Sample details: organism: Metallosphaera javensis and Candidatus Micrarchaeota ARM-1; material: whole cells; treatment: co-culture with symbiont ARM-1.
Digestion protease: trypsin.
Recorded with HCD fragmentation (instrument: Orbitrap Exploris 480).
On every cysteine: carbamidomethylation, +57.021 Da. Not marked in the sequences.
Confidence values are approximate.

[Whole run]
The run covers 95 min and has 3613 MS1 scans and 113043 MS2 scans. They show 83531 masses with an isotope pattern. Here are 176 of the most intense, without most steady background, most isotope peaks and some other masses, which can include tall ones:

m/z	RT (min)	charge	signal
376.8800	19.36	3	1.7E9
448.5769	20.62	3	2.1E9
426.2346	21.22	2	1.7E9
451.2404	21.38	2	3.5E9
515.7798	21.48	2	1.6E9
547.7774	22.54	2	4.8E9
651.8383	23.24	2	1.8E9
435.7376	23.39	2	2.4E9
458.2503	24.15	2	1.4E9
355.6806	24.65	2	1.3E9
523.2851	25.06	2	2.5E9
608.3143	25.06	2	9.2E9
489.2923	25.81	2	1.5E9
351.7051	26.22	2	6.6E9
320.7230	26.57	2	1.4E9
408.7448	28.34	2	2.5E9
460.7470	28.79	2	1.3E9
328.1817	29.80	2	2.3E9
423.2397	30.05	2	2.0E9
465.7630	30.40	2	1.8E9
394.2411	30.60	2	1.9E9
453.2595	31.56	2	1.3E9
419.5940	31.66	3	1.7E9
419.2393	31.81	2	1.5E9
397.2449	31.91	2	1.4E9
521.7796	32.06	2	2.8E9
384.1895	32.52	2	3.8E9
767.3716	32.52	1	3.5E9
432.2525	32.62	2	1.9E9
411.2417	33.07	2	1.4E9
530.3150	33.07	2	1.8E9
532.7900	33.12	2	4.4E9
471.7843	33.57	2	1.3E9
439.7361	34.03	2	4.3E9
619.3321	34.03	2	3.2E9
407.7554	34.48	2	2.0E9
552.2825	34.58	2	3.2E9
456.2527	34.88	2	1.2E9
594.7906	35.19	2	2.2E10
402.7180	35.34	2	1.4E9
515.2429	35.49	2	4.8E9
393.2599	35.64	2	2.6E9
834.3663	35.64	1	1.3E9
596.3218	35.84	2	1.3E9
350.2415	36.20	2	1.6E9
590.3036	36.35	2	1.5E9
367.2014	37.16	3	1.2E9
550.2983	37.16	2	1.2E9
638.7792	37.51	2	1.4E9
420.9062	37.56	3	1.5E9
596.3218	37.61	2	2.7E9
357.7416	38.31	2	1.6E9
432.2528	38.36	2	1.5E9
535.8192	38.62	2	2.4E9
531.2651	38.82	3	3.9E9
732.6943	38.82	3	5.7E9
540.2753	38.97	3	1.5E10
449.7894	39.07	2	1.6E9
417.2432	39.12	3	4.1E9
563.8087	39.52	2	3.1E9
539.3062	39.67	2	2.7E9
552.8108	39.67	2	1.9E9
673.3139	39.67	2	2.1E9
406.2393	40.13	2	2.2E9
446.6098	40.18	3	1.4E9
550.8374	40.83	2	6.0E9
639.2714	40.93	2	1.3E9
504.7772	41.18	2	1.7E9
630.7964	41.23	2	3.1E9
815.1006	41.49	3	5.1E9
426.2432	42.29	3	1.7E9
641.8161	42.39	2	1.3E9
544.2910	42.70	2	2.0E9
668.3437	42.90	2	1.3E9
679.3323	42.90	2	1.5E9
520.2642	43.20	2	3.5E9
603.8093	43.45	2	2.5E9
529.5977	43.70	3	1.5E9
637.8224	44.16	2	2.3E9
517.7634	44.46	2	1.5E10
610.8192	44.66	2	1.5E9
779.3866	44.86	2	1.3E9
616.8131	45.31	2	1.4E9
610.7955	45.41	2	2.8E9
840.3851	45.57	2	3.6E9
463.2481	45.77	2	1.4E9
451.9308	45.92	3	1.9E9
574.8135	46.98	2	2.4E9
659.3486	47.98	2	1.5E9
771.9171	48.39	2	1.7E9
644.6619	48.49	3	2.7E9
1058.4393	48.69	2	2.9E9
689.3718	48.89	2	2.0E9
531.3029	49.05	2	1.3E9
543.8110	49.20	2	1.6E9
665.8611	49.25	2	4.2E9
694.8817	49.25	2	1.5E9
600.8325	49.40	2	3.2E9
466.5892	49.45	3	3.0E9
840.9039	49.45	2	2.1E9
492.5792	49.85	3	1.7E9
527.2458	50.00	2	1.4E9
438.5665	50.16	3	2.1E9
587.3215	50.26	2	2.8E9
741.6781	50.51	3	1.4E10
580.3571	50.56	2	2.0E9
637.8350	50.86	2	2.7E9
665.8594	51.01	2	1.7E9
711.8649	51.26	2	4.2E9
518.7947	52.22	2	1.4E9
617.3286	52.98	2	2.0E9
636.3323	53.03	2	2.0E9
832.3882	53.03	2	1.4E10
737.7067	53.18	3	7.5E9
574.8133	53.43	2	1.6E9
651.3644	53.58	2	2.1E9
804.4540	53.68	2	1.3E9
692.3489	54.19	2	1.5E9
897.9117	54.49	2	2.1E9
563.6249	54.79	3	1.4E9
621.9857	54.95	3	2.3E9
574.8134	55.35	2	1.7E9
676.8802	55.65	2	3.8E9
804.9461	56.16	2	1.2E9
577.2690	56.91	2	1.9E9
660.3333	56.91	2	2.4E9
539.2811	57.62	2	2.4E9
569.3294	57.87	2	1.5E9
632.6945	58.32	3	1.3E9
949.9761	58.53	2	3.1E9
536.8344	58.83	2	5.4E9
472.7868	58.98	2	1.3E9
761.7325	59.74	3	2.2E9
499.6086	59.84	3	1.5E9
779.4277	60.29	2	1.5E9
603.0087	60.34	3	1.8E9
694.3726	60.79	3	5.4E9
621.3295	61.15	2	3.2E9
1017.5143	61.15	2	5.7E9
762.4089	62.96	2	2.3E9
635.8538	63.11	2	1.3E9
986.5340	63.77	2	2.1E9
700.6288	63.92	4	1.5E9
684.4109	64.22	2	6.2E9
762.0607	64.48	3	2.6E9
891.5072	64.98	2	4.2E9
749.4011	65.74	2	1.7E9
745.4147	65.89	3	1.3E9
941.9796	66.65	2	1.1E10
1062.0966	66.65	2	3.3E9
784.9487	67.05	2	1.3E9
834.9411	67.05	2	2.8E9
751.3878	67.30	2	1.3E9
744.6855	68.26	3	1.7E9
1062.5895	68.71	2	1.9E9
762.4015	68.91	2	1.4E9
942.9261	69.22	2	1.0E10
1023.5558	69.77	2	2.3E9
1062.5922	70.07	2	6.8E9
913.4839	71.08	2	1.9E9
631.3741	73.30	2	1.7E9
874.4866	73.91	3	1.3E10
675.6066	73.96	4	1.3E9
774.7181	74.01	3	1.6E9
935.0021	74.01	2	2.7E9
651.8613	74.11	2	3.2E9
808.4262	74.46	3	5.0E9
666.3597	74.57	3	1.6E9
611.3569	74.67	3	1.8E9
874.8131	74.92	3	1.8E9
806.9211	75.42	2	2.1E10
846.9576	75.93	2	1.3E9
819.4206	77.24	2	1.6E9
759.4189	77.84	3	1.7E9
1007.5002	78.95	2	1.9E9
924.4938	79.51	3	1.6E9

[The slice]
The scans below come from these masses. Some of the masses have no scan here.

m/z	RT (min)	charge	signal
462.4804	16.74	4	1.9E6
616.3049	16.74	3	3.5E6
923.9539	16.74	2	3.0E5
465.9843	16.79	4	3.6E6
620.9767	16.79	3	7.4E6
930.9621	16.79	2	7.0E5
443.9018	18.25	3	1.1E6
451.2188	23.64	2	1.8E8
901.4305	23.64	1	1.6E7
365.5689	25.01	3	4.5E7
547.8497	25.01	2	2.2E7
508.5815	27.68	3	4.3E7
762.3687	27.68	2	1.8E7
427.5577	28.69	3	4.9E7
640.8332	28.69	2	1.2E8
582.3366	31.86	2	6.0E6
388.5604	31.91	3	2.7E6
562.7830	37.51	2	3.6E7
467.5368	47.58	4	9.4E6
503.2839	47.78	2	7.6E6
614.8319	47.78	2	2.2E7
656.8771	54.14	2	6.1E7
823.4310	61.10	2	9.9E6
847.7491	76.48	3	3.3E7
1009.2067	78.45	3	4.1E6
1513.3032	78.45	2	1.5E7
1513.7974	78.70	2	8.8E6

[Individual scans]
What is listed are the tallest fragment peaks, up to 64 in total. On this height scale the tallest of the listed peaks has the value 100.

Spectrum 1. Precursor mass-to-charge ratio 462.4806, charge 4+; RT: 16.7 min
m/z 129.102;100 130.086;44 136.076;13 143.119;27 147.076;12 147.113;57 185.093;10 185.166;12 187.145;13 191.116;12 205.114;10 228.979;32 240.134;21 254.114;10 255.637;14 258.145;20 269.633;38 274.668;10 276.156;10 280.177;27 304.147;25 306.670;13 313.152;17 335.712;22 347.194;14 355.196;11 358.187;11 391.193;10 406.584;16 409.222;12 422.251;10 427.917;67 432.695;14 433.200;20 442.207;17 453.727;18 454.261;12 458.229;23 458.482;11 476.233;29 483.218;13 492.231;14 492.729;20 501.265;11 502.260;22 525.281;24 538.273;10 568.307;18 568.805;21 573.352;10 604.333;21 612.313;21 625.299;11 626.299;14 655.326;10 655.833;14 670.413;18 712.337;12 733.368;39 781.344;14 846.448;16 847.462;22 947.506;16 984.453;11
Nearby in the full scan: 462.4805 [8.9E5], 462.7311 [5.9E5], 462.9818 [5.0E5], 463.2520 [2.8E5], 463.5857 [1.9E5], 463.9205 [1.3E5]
Ion assignments: 129.102 y1-H2O | 130.086 y1-NH3 | 147.113 y1 | 205.114 b3^2 | 258.145 y2-H2O | 269.633 b4^2 | 276.156 y2 | 280.177 b2 | 304.147 b5-H2O^2 | 313.152 b5^2 | 347.194 y3 | 358.187 y6-H2O^2 | 409.222 b3 | 458.229 precursor-NH3^4 | 458.482 precursor-NH3^4 isotope | 476.233 y4 | 492.231 b9-H2O^2 | 568.307 y10^2 | 568.805 y10^2 isotope | 604.333 y5 | 625.299 b5 | 655.326 y12^2 | 655.833 y12^2 isotope | 712.337 b6 | 733.368 y6 | 781.344 b7-H2O | 846.448 y7 | 947.506 y8
Best hit: K[Methyl]HEESSSTTLEKEAEK - 90%

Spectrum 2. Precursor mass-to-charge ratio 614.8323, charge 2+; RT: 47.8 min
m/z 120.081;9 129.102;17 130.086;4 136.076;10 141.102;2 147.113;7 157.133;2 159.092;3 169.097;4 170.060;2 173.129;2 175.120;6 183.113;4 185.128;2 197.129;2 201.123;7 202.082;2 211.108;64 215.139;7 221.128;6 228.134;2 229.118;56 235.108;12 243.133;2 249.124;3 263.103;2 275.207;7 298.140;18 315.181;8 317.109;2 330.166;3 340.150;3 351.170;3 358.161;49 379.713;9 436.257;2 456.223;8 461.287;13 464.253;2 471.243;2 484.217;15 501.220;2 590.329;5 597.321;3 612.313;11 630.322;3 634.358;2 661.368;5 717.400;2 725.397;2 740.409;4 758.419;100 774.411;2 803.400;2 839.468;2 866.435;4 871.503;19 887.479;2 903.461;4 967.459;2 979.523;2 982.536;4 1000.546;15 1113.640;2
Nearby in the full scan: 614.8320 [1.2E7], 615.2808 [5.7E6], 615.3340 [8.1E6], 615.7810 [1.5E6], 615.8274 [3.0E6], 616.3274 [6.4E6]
Ion assignments: 129.102 y1-H2O | 130.086 y1-NH3 | 141.102 internal PA-CO | 147.113 y1 | 159.092 immonium W | 169.097 internal PA | 201.123 a2 | 211.108 b2-H2O | 215.139 internal EI-CO | 229.118 b2 | 243.133 internal EI | 275.207 y2 | 298.140 internal PAE | 315.181 internal WK | 330.166 a3 | 340.150 b3-H2O | 358.161 b3 | 379.713 y6^2 | 436.257 y7^2 | 461.287 y3 | 471.243 b4 | 484.217 internal PAEW | 590.329 y4 | 612.313 internal PAEWK | 661.368 y5 | 740.409 y6-H2O | 758.419 y6 | 871.503 y7 | 982.536 y8-H2O | 1000.546 y8
Best hit: [Acetyl]-SVEIPAEWKK - 99%

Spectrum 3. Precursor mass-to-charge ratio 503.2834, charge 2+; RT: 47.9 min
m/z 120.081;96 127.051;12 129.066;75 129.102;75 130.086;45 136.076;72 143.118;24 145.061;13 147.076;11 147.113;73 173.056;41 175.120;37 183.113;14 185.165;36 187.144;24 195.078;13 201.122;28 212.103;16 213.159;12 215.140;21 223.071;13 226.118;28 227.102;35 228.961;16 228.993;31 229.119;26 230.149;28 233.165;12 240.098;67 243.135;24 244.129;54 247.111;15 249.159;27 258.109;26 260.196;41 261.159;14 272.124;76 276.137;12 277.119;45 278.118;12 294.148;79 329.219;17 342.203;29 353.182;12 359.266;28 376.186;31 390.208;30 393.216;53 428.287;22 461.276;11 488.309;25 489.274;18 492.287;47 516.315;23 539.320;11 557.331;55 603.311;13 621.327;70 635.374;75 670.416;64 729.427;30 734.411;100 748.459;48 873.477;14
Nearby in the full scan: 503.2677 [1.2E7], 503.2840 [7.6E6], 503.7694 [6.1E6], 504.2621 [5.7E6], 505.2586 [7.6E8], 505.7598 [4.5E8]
Ion assignments: 120.081 immonium F | 129.102 y1-H2O | 130.086 y1-NH3 | 147.113 y1 | 240.098 b2-H2O | 258.109 b2 | 260.196 y2 | 342.203 internal EVI | 353.182 b3-H2O | 359.266 y3 | 376.186 internal FEV | 488.309 y4 | 489.274 internal LFEV | 635.374 y5 | 748.459 y6
Best hit: EQLFEVIK - 95%

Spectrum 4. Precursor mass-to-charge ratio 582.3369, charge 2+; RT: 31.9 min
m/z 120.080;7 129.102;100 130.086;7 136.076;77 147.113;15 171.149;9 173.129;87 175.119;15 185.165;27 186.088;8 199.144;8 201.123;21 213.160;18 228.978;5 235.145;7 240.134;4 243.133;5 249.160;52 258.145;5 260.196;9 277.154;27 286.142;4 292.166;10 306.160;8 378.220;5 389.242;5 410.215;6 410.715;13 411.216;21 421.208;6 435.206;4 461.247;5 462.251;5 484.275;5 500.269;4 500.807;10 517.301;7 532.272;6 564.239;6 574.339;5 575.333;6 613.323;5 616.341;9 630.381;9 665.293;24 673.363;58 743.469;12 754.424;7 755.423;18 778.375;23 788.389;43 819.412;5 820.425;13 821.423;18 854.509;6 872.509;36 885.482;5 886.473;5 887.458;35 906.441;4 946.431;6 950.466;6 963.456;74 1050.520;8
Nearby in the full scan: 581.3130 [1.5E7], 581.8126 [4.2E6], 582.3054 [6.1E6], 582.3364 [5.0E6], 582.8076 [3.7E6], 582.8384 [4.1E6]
Ion assignments: 129.102 y1-H2O | 130.086 y1-NH3 | 136.076 immonium Y | 147.113 y1 | 260.196 y2 | 292.166 b2 | 389.242 y3 | 421.208 b3 | 484.275 internal ELIQ | 500.269 y4-NH3 | 500.807 y8^2 | 517.301 y4 | 630.381 y5 | 743.469 y6 | 854.509 y7-H2O | 872.509 y7 | 886.473 b7-H2O | 887.458 b7-NH3
Best hit: YKELIQELK - 99%

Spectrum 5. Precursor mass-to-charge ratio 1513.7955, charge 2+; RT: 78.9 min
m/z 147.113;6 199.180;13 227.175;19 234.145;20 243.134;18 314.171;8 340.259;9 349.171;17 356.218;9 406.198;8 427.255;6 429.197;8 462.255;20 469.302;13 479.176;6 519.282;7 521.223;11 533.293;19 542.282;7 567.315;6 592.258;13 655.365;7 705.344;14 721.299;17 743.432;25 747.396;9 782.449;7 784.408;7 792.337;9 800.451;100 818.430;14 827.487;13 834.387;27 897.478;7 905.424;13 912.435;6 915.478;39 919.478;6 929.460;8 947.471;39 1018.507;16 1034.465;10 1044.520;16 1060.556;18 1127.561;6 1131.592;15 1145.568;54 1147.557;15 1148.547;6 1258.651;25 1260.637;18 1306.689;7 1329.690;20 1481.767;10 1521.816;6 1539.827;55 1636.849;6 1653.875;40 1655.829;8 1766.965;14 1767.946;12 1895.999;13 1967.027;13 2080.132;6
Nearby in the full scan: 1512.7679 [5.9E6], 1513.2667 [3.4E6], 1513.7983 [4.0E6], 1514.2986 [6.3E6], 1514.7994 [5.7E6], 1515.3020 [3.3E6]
Ion assignments: 147.113 y1 | 199.180 a2 | 227.175 b2 | 234.145 y2 | 243.134 internal LE | 314.171 internal AEL | 340.259 b3 | 349.171 y3 | 356.218 internal ILE | 406.198 internal LEY | 427.255 internal LAEI | 429.197 internal DAEL | 462.255 y4 | 469.302 b4 | 479.176 internal EYDA | 519.282 internal ILEY | 521.223 internal LEYD | 533.293 y5 | 743.432 y7 | 747.396 b6 | 800.451 y8 | 818.430 b7 | 915.478 y9 | 919.478 a8 | 929.460 b8-H2O | 947.471 b8 | 1044.520 y10 | 1060.556 b9 | 1127.561 y11-H2O | 1131.592 b10 | 1145.568 y11 | 1258.651 y12 | 1260.637 b11 | 1329.690 y13 | 1521.816 y15-H2O | 1539.827 y15 | 1636.849 y16-NH3 | 1653.875 y16 | 1766.965 y17 | 1895.999 y18 | 1967.027 y19 | 2080.132 y20
Best hit: LILEYDAELAEINPLAITEN[Deamidated]GPLALDSK - 99%

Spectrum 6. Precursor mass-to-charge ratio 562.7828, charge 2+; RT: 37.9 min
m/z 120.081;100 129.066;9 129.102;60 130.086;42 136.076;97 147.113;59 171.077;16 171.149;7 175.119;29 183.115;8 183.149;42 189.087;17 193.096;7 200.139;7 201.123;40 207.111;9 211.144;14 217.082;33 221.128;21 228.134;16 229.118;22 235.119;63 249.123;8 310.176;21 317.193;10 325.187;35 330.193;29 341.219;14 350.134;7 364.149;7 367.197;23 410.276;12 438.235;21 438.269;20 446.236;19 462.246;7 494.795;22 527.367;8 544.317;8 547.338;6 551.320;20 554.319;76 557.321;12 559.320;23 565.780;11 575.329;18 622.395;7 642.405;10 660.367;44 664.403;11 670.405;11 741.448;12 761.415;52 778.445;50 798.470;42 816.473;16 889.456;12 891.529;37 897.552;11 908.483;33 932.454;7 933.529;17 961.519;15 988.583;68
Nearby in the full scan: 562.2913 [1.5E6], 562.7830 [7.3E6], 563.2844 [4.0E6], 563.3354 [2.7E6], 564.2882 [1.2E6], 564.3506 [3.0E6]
Ion assignments: nothing assigned
Best hit: no reliable match

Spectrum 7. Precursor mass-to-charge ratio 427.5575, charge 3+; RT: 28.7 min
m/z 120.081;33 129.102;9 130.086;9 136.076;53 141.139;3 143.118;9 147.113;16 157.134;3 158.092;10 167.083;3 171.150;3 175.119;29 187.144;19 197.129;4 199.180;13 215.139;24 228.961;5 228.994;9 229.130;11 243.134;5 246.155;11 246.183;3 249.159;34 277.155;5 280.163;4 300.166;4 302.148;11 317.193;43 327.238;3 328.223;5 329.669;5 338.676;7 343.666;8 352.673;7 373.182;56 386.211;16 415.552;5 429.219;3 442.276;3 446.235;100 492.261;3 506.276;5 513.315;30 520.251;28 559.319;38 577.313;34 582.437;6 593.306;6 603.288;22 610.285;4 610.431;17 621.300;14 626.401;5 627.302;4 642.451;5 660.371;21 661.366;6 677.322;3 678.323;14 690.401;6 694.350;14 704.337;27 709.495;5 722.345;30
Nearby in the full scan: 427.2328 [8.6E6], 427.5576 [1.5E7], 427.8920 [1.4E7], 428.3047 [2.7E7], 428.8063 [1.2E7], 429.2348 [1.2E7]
Ion assignments: nothing assigned
Best hit: not identified

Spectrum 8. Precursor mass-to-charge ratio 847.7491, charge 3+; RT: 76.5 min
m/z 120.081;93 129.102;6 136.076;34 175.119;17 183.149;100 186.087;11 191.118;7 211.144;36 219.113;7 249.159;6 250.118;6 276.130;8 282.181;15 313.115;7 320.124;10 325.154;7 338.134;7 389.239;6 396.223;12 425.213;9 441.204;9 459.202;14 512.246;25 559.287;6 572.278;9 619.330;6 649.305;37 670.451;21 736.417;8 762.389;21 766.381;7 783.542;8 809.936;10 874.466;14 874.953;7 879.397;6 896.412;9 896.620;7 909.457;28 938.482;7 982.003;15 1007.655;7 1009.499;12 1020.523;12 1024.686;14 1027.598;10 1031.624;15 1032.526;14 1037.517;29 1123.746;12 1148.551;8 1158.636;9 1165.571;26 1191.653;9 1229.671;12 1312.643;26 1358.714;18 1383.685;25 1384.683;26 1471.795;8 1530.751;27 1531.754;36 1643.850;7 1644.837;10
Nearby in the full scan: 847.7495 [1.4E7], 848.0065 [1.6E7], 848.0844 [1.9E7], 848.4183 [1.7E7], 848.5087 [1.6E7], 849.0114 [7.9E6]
Ion assignments: nothing assigned
Best hit: not identified

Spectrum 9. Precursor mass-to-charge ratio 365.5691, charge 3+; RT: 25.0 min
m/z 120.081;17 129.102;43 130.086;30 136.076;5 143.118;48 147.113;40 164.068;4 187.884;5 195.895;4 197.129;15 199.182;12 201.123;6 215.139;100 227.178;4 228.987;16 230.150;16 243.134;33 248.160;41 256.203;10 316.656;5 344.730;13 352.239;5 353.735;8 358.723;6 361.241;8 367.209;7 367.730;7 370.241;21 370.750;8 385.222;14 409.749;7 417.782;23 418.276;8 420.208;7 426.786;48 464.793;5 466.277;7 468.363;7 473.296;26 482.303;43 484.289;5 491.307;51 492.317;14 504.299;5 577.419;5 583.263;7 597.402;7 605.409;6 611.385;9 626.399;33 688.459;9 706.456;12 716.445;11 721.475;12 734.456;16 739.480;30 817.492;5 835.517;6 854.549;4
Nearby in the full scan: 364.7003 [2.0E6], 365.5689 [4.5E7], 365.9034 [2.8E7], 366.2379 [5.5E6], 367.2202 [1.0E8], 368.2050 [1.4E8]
Ion assignments: 129.102 y1-H2O | 130.086 y1-NH3 | 147.113 y1 | 215.139 a2 | 230.150 y2-H2O | 243.134 b2 | 248.160 y2 | 256.203 internal LK[Methyl] | 361.241 y6-H2O^2 | 367.209 y3-H2O | 370.241 y6^2 | 385.222 y3 | 417.782 y7-H2O^2 | 418.276 y7-NH3^2 | 426.786 y7^2 | 466.277 y4-H2O | 482.303 y8-H2O^2 | 484.289 y4 | 491.307 y8^2 | 626.399 y5 | 721.475 y6-H2O | 739.480 y6
Best hit: LEILK[Methyl]VHTK - 90%

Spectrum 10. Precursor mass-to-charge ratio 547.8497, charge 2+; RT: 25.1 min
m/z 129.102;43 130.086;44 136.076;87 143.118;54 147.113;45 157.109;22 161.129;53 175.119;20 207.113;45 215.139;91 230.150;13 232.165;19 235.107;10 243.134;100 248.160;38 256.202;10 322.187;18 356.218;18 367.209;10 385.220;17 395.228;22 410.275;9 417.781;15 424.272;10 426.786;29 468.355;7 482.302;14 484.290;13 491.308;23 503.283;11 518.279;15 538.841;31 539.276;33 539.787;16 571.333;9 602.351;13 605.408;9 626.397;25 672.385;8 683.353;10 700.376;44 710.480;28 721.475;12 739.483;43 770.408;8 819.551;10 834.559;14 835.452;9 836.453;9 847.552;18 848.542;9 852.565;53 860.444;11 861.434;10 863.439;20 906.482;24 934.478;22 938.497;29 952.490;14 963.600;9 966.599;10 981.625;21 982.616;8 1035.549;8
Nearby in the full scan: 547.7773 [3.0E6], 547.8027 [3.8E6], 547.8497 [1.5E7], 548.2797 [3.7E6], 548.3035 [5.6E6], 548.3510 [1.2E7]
The same neutral mass as scan 9, in a different charge state and at about the same time. The peaks in common include scan 9's y1, y2, y3, y4, y5, y6, y7^2 and y8^2.
Ion assignments: 129.102 y1-H2O | 130.086 y1-NH3 | 147.113 y1 | 215.139 a2 | 230.150 y2-H2O | 243.134 b2 | 248.160 y2 | 256.202 internal LK[Methyl] | 356.218 b3 | 367.209 y3-H2O | 385.220 y3 | 417.781 y7-H2O^2 | 424.272 b7^2 | 426.786 y7^2 | 468.355 internal ILK[Methyl]V | 482.302 y8-H2O^2 | 484.290 y4 | 491.308 y8^2 | 538.841 precursor-H2O^2 | 626.397 y5 | 710.480 b6 | 721.475 y6-H2O | 739.483 y6 | 834.559 y7-H2O | 852.565 y7 | 963.600 y8-H2O
Best hit: LEILK[Methyl]VHTK - 90%

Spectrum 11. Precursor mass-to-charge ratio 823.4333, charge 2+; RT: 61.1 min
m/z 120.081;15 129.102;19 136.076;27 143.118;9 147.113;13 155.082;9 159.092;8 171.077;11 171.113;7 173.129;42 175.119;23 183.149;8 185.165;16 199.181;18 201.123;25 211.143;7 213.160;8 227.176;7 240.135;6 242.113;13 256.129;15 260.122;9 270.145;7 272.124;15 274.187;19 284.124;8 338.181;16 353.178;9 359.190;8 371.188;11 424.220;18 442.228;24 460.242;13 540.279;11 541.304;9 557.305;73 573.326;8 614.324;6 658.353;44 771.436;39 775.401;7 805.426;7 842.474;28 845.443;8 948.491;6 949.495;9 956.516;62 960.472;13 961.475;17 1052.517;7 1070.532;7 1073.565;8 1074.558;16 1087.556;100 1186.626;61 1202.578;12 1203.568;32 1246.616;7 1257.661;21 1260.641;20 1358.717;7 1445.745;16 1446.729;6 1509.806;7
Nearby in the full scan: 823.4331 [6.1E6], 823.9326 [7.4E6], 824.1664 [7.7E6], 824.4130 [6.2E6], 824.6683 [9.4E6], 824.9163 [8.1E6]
Ion assignments: 143.118 internal AV-CO | 171.113 internal AV | 173.129 a2 | 175.119 y1 | 201.123 b2 | 242.113 internal STA-H2O | 256.129 internal SPA | 260.122 internal STA | 270.145 b3-H2O | 284.124 internal PAD | 359.190 internal STAV | 442.228 b5-H2O | 460.242 b5 | 541.304 b6-H2O | 658.353 y6 | 771.436 y7 | 842.474 y8 | 956.516 y9 | 1070.532 y10-NH3 | 1087.556 y10 | 1186.626 y11 | 1257.661 y12 | 1358.717 y13 | 1445.745 y14
Best hit: SISTAVMNALSPADLR - 99%

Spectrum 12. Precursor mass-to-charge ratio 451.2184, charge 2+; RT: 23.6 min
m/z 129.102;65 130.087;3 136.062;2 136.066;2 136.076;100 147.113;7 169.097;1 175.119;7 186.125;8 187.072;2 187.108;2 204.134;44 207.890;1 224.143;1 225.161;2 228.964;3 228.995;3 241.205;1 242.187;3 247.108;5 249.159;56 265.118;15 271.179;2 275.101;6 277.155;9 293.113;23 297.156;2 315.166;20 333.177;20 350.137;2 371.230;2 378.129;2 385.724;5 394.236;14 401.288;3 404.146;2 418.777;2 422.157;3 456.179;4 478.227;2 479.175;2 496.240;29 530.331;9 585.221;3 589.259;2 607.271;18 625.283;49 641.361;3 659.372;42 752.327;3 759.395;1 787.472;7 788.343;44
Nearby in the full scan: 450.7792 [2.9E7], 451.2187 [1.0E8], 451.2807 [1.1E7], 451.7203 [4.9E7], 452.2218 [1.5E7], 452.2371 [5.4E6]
Ion assignments: 129.102 y1-H2O | 130.087 y1-NH3 | 136.076 immonium Y | 147.113 y1 | 186.125 y2-H2O | 187.072 internal EG | 187.108 y2-NH3 | 204.134 y2 | 249.159 a2 | 265.118 internal YE-CO | 275.101 internal YE-H2O | 277.155 b2 | 293.113 internal YE | 315.166 y3-H2O | 333.177 y3 | 350.137 internal YEG | 404.146 internal EYE-H2O | 422.157 internal EYE | 456.179 internal YEY | 478.227 y4-H2O | 479.175 internal EYEG | 496.240 y4 | 585.221 internal YEYE | 607.271 y5-H2O | 625.283 y5 | 788.343 y6
Best hit: LYEYEGK - 99%

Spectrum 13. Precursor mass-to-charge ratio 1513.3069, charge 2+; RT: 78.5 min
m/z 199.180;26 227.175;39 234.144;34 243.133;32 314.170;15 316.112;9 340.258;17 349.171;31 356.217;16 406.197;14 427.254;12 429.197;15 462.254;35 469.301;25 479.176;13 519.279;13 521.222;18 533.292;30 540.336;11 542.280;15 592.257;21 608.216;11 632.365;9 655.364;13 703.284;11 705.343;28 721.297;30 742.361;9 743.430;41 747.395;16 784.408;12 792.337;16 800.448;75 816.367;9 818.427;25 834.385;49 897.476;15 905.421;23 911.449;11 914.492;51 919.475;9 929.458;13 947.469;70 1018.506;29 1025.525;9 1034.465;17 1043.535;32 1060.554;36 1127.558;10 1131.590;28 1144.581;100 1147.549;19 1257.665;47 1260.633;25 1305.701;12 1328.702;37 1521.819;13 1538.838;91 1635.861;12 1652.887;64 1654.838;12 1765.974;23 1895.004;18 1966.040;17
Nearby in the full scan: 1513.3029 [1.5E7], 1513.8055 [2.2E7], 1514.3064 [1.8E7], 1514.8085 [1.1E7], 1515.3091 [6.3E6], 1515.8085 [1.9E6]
Against scan 5, this peptide measures about 0.98 Da lighter. The peaks in common include that scan's b10, b11, y2, y3, y4, y5, y7 and y8. Moved by the same mass: scan 5's y9 to 914.492, y10 to 1043.535, y11 to 1144.581, y12 to 1257.665, y13 to 1328.702.
Ion assignments: 199.180 a2 | 227.175 b2 | 234.144 y2 | 243.133 internal LE | 314.170 internal AEL | 316.112 internal DAE | 340.258 b3 | 349.171 y3 | 356.217 internal ILE | 406.197 internal LEY | 427.254 internal LAEI | 429.197 internal DAEL | 462.254 y4 | 469.301 b4 | 479.176 internal EYDA | 519.279 internal ILEY | 521.222 internal LEYD | 533.292 y5 | 632.365 b5 | 743.430 y7 | 747.395 b6 | 800.448 y8 | 818.427 b7 | 914.492 y9 | 919.475 a8 | 929.458 b8-H2O | 947.469 b8 | 1025.525 y10-H2O | 1043.535 y10 | 1060.554 b9 | 1127.558 y11-NH3 | 1131.590 b10 | 1144.581 y11 | 1257.665 y12 | 1260.633 b11 | 1328.702 y13 | 1521.819 y15-NH3 | 1538.838 y15 | 1635.861 y16-NH3 | 1652.887 y16 | 1765.974 y17 | 1895.004 y18 | 1966.040 y19
Best hit: LILEYDAELAEINPLAITENGPLALDSK - 99%

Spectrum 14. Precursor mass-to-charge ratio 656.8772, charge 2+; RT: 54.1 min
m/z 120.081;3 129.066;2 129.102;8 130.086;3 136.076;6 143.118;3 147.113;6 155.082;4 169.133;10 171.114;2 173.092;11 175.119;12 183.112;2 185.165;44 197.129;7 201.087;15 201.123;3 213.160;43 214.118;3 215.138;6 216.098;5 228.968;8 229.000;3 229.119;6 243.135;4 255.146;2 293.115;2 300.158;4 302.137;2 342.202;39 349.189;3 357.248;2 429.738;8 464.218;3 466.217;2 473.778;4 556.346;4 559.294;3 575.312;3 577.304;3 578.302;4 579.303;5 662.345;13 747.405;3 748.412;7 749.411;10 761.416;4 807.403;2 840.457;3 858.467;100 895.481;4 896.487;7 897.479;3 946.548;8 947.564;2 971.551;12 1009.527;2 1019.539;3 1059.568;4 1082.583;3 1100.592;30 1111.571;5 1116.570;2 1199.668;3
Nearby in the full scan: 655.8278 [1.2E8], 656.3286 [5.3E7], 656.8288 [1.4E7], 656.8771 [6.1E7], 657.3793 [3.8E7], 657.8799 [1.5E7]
Ion assignments: 155.082 internal AT-H2O | 169.133 internal PV-CO | 173.092 internal AT | 175.119 y1 | 185.165 a2 | 197.129 internal PV | 201.123 internal VE-CO | 213.160 b2 | 215.138 internal TL | 229.119 internal VE | 243.135 internal EL | 342.202 b3 | 429.738 y8^2 | 575.312 y5 | 662.345 y6 | 761.416 y7 | 840.457 y8-H2O | 858.467 y8 | 971.551 y9 | 1082.583 y10-H2O | 1100.592 y10 | 1199.668 y11
Best hit: IVELPVSATLDR - 99%

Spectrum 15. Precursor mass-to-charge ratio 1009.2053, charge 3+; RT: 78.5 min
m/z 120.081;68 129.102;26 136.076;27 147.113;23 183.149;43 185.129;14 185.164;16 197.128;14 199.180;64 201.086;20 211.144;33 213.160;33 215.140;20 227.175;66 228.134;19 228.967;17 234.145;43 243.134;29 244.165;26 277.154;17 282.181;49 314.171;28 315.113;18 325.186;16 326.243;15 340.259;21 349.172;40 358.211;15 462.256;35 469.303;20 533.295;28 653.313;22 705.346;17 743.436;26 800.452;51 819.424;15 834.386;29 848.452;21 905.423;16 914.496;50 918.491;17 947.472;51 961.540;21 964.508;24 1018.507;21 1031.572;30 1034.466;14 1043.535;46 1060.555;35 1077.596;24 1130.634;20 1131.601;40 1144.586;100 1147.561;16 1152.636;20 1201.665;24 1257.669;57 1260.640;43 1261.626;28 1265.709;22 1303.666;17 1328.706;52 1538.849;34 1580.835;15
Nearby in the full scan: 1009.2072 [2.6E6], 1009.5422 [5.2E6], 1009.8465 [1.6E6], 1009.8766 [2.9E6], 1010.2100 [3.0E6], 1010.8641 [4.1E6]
Same neutral mass as scan 13, in a different charge state and at about the same time. Recurring here: that scan's y7, y8, y9, y10, y11, y12, y13 and y15.
Ion assignments: 129.102 y1-H2O | 136.076 immonium Y | 147.113 y1 | 183.149 internal PL-CO | 185.129 internal LA | 197.128 internal IT-H2O | 199.180 a2 | 201.086 internal AE | 211.144 internal PL | 215.140 internal IT | 227.175 b2 | 228.134 internal IN | 234.145 y2 | 243.134 internal LE | 282.181 internal PLA | 314.171 internal AEL | 325.186 internal INP | 340.259 b3 | 349.172 y3 | 462.256 y4 | 469.303 b4 | 533.295 y5 | 743.436 y7 | 800.452 y8 | 914.496 y9 | 947.472 b8 | 1043.535 y10 | 1060.555 b9 | 1131.601 b10 | 1144.586 y11 | 1257.669 y12 | 1260.640 b11 | 1328.706 y13 | 1538.849 y15
Best hit: LILEYDAELAEINPLAITENGPLALDSK - 99%

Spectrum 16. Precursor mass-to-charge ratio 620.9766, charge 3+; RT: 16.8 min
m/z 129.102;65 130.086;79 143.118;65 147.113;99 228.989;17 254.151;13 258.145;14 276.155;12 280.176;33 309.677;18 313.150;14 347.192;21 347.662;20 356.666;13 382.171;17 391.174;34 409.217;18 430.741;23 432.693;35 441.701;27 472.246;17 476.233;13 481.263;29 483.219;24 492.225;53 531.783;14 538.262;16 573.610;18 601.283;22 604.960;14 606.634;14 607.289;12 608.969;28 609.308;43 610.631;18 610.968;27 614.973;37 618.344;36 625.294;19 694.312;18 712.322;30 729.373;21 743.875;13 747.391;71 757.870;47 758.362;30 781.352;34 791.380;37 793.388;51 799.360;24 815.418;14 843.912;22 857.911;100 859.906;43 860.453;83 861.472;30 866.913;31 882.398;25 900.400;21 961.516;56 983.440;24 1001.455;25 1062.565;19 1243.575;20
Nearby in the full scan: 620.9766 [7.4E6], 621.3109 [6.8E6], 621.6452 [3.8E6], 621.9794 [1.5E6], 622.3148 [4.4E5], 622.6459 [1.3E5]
Compared with scan 1, the neutral mass is about 14.01 Da heavier. The peaks in common include that scan's b3, b5, b5^2, b6, y1, y2, y3 and y4. Moved by the same mass: that scan's y5 to 618.344, y6 to 747.391, y8 to 961.516.
Ion assignments: 129.102 y1-H2O | 130.086 y1-NH3 | 147.113 y1 | 258.145 y2-H2O | 276.155 y2 | 280.176 b2 | 309.677 y5^2 | 313.150 b5^2 | 347.192 y3 | 347.662 b6-H2O^2 | 356.666 b6^2 | 391.174 b7-H2O^2 | 409.217 b3 | 430.741 y7^2 | 441.701 b8-H2O^2 | 476.233 y4 | 481.263 y8^2 | 492.225 b9-H2O^2 | 531.783 y9^2 | 538.262 b4 | 573.610 y15^3 | 607.289 b5-H2O | 614.973 precursor-H2O^3 | 618.344 y5 | 625.294 b5 | 694.312 b6-H2O | 712.322 b6 | 729.373 y6-H2O | 747.391 y6 | 757.870 b13^2 | 781.352 b7-H2O | 791.380 y14^2 | 793.388 b14^2 | 799.360 b7 | 857.911 b15^2 | 859.906 y15^2 | 882.398 b8-H2O | 900.400 b8 | 961.516 y8 | 983.440 b9-H2O | 1001.455 b9 | 1062.565 y9 | 1243.575 b11
Best hit: K[Methyl]HEESSSTTLEK[Methyl]EAEK - 85%

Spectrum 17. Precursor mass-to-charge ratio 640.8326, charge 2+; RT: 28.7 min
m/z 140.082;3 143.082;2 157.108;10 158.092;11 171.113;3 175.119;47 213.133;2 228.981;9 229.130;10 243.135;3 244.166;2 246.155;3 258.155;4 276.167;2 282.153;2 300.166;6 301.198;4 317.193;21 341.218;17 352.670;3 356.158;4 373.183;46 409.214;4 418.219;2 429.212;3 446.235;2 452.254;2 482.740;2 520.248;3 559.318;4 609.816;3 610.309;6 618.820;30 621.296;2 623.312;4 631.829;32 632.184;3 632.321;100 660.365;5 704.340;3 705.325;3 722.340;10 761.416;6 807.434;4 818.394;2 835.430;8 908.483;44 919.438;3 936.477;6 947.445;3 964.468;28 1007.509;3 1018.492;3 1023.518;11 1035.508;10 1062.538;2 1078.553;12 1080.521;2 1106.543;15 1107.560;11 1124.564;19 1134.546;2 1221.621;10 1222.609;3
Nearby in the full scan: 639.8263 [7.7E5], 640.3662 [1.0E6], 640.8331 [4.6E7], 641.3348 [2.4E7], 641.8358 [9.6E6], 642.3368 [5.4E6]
Ion assignments: nothing assigned
Best hit: no peptide assigned

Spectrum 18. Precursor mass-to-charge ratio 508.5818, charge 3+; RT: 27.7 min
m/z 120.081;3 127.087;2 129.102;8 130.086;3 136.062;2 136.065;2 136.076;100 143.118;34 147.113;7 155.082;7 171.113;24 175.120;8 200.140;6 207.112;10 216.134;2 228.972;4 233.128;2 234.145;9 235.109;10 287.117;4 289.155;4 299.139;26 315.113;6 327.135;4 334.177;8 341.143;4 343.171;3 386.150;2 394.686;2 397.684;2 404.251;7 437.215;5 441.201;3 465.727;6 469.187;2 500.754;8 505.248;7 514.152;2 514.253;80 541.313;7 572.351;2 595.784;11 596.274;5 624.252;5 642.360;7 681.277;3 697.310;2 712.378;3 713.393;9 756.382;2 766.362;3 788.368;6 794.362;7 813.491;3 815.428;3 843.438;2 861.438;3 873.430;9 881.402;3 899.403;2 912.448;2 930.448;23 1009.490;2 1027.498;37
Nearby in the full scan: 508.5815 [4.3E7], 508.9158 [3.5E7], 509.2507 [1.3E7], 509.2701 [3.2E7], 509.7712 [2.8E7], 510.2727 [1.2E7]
Ion assignments: 127.087 internal PG-CO | 129.102 y1-H2O | 130.086 y1-NH3 | 136.076 immonium Y | 143.118 a2 | 147.113 y1 | 155.082 internal PG | 171.113 b2 | 207.112 internal AY-CO | 216.134 y2-H2O | 234.145 y2 | 235.109 internal AY | 299.139 internal YY-CO | 315.113 internal PGC | 327.135 internal YY | 334.177 b3 | 386.150 internal PGCA | 404.251 y4 | 437.215 y8^2 | 465.727 y9^2 | 505.248 y10-H2O^2 | 514.253 y10^2 | 541.313 y5 | 595.784 y11^2 | 624.252 internal PGCATH | 642.360 y6 | 713.393 y7 | 873.430 y8 | 930.448 y9 | 1009.490 y10-H2O | 1027.498 y10
Best hit: VAYYPGCATHGLSK - 99%

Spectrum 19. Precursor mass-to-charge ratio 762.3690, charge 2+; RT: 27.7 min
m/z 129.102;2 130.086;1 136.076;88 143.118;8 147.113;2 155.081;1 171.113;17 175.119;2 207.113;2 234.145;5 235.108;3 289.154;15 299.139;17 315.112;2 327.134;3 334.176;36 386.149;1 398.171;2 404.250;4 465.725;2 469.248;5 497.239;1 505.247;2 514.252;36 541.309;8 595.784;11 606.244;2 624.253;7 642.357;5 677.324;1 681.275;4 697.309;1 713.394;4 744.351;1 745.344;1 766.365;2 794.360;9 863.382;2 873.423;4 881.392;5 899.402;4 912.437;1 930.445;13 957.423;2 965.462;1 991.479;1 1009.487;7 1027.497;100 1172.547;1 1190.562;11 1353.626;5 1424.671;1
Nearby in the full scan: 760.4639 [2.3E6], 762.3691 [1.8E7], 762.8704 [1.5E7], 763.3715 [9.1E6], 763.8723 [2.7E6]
Same neutral mass as scan 18, at another charge and at about the same time. Shared peaks include scan 18's y6, y7, y8, y9, y9^2, y10, y10^2 and y11^2.
Ion assignments: 129.102 y1-H2O | 130.086 y1-NH3 | 136.076 immonium Y | 143.118 a2 | 147.113 y1 | 155.081 internal PG | 171.113 b2 | 207.113 internal AY-CO | 234.145 y2 | 235.108 internal AY | 299.139 internal YY-CO | 315.112 internal PGC | 327.134 internal YY | 334.176 b3 | 386.149 internal PGCA | 398.171 internal AYY | 404.250 y4 | 465.725 y9^2 | 497.239 b4 | 505.247 y10-H2O^2 | 514.252 y10^2 | 541.309 y5 | 595.784 y11^2 | 624.253 internal PGCATH | 642.357 y6 | 713.394 y7 | 873.423 y8 | 912.437 y9-H2O | 930.445 y9 | 1009.487 y10-H2O | 1027.497 y10 | 1172.547 y11-H2O | 1190.562 y11 | 1353.626 y12 | 1424.671 y13
Best hit: VAYYPGCATHGLSK - 99%

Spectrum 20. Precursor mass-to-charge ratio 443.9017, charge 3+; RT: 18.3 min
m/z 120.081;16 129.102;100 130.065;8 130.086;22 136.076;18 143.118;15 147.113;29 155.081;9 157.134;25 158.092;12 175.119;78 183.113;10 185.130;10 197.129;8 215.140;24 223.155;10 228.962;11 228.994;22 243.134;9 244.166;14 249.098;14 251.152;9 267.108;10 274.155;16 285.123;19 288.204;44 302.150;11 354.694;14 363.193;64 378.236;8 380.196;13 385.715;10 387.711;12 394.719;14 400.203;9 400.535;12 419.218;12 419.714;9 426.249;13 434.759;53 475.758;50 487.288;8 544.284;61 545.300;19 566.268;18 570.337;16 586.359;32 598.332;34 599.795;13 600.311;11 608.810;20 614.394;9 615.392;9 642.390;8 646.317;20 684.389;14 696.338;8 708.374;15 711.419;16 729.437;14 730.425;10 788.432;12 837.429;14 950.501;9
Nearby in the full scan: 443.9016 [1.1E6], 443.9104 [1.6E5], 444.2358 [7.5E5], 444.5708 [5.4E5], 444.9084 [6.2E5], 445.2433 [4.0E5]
Ion assignments: 136.076 immonium Y | 158.092 y1-NH3 | 175.119 y1 | 215.140 a2 | 243.134 b2 | 354.694 y6^2 | 363.193 y9^3 | 380.196 b3 | 419.218 y7^2 | 475.758 y8^2 | 544.284 y9^2 | 566.268 y5 | 599.795 y10-H2O^2 | 608.810 y10^2 | 708.374 y6 | 837.429 y7 | 950.501 y8
Best hit: LEHLEK[Methyl]GYGNR - 90%

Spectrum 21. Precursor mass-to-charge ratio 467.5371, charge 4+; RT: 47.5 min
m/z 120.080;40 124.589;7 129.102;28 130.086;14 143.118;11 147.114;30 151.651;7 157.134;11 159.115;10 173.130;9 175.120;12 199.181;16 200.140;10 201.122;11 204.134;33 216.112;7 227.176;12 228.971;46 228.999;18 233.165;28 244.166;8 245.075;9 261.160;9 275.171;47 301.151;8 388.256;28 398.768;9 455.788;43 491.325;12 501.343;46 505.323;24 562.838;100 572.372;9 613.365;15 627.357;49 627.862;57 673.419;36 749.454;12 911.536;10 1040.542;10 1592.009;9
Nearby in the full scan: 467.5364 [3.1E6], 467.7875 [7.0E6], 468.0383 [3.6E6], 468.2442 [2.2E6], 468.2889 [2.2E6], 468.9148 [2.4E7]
Ion assignments: nothing assigned
Best hit: unassigned

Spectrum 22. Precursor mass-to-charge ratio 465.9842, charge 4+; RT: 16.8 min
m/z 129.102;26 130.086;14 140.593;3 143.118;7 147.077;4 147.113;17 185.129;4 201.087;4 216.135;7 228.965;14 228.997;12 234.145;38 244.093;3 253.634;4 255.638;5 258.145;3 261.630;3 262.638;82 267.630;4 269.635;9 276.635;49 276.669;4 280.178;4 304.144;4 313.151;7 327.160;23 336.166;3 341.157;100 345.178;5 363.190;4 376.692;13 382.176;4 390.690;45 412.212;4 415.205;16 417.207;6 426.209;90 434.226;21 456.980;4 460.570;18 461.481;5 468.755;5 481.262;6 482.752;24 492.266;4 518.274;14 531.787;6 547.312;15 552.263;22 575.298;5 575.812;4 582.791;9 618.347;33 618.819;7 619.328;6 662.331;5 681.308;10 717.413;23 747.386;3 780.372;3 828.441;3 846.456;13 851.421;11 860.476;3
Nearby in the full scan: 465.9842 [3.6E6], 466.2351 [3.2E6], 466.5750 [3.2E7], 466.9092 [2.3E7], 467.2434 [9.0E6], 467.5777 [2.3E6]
The same neutral mass as scan 16, in a different charge state and at about the same time. The peaks in common include that scan's b2, b5^2, y1, y5, y6, y8^2 and y9^2.
Ion assignments: 129.102 y1-H2O | 130.086 y1-NH3 | 140.593 b2^2 | 147.113 y1 | 258.145 y2-H2O | 269.635 b4^2 | 280.178 b2 | 304.144 b5-H2O^2 | 313.151 b5^2 | 415.205 b11^3 | 461.481 precursor-H2O^4 | 481.262 y8^2 | 531.787 y9^2 | 575.298 y10^2 | 618.347 y5 | 618.819 y11^2 | 662.331 y12^2 | 747.386 y6 | 860.476 y7
Best hit: K[Methyl]HEESSSTTLEK[Methyl]EAEK - 65% or K[Methyl]HEESSSTTLEKE[Methyl]AEK - 20%

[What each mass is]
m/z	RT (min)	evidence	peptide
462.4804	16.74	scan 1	K[Methyl]HEESSSTTLEKEAEK
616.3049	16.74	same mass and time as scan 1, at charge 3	K[Methyl]HEESSSTTLEKEAEK
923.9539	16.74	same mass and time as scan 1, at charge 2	K[Methyl]HEESSSTTLEKEAEK
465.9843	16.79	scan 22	K[Methyl]HEESSSTTLEK[Methyl]EAEK (site uncertain)
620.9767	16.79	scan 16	K[Methyl]HEESSSTTLEK[Methyl]EAEK
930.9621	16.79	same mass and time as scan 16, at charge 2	K[Methyl]HEESSSTTLEK[Methyl]EAEK
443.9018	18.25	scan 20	LEHLEK[Methyl]GYGNR
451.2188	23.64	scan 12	LYEYEGK
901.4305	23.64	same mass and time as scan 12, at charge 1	LYEYEGK
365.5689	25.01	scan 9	LEILK[Methyl]VHTK
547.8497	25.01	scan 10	LEILK[Methyl]VHTK
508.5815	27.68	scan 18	VAYYPGCATHGLSK
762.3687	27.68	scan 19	VAYYPGCATHGLSK
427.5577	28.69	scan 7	no label
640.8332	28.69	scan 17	no label
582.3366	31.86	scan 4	YKELIQELK
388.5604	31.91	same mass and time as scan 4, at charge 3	YKELIQELK
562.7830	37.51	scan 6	no label
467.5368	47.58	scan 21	no label
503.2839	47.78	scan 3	EQLFEVIK
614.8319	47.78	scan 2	[Acetyl]-SVEIPAEWKK
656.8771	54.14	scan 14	IVELPVSATLDR
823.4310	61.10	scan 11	SISTAVMNALSPADLR
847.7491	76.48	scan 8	no label
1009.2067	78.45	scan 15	LILEYDAELAEINPLAITENGPLALDSK
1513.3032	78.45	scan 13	LILEYDAELAEINPLAITENGPLALDSK
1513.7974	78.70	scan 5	LILEYDAELAEINPLAITEN[Deamidated]GPLALDSK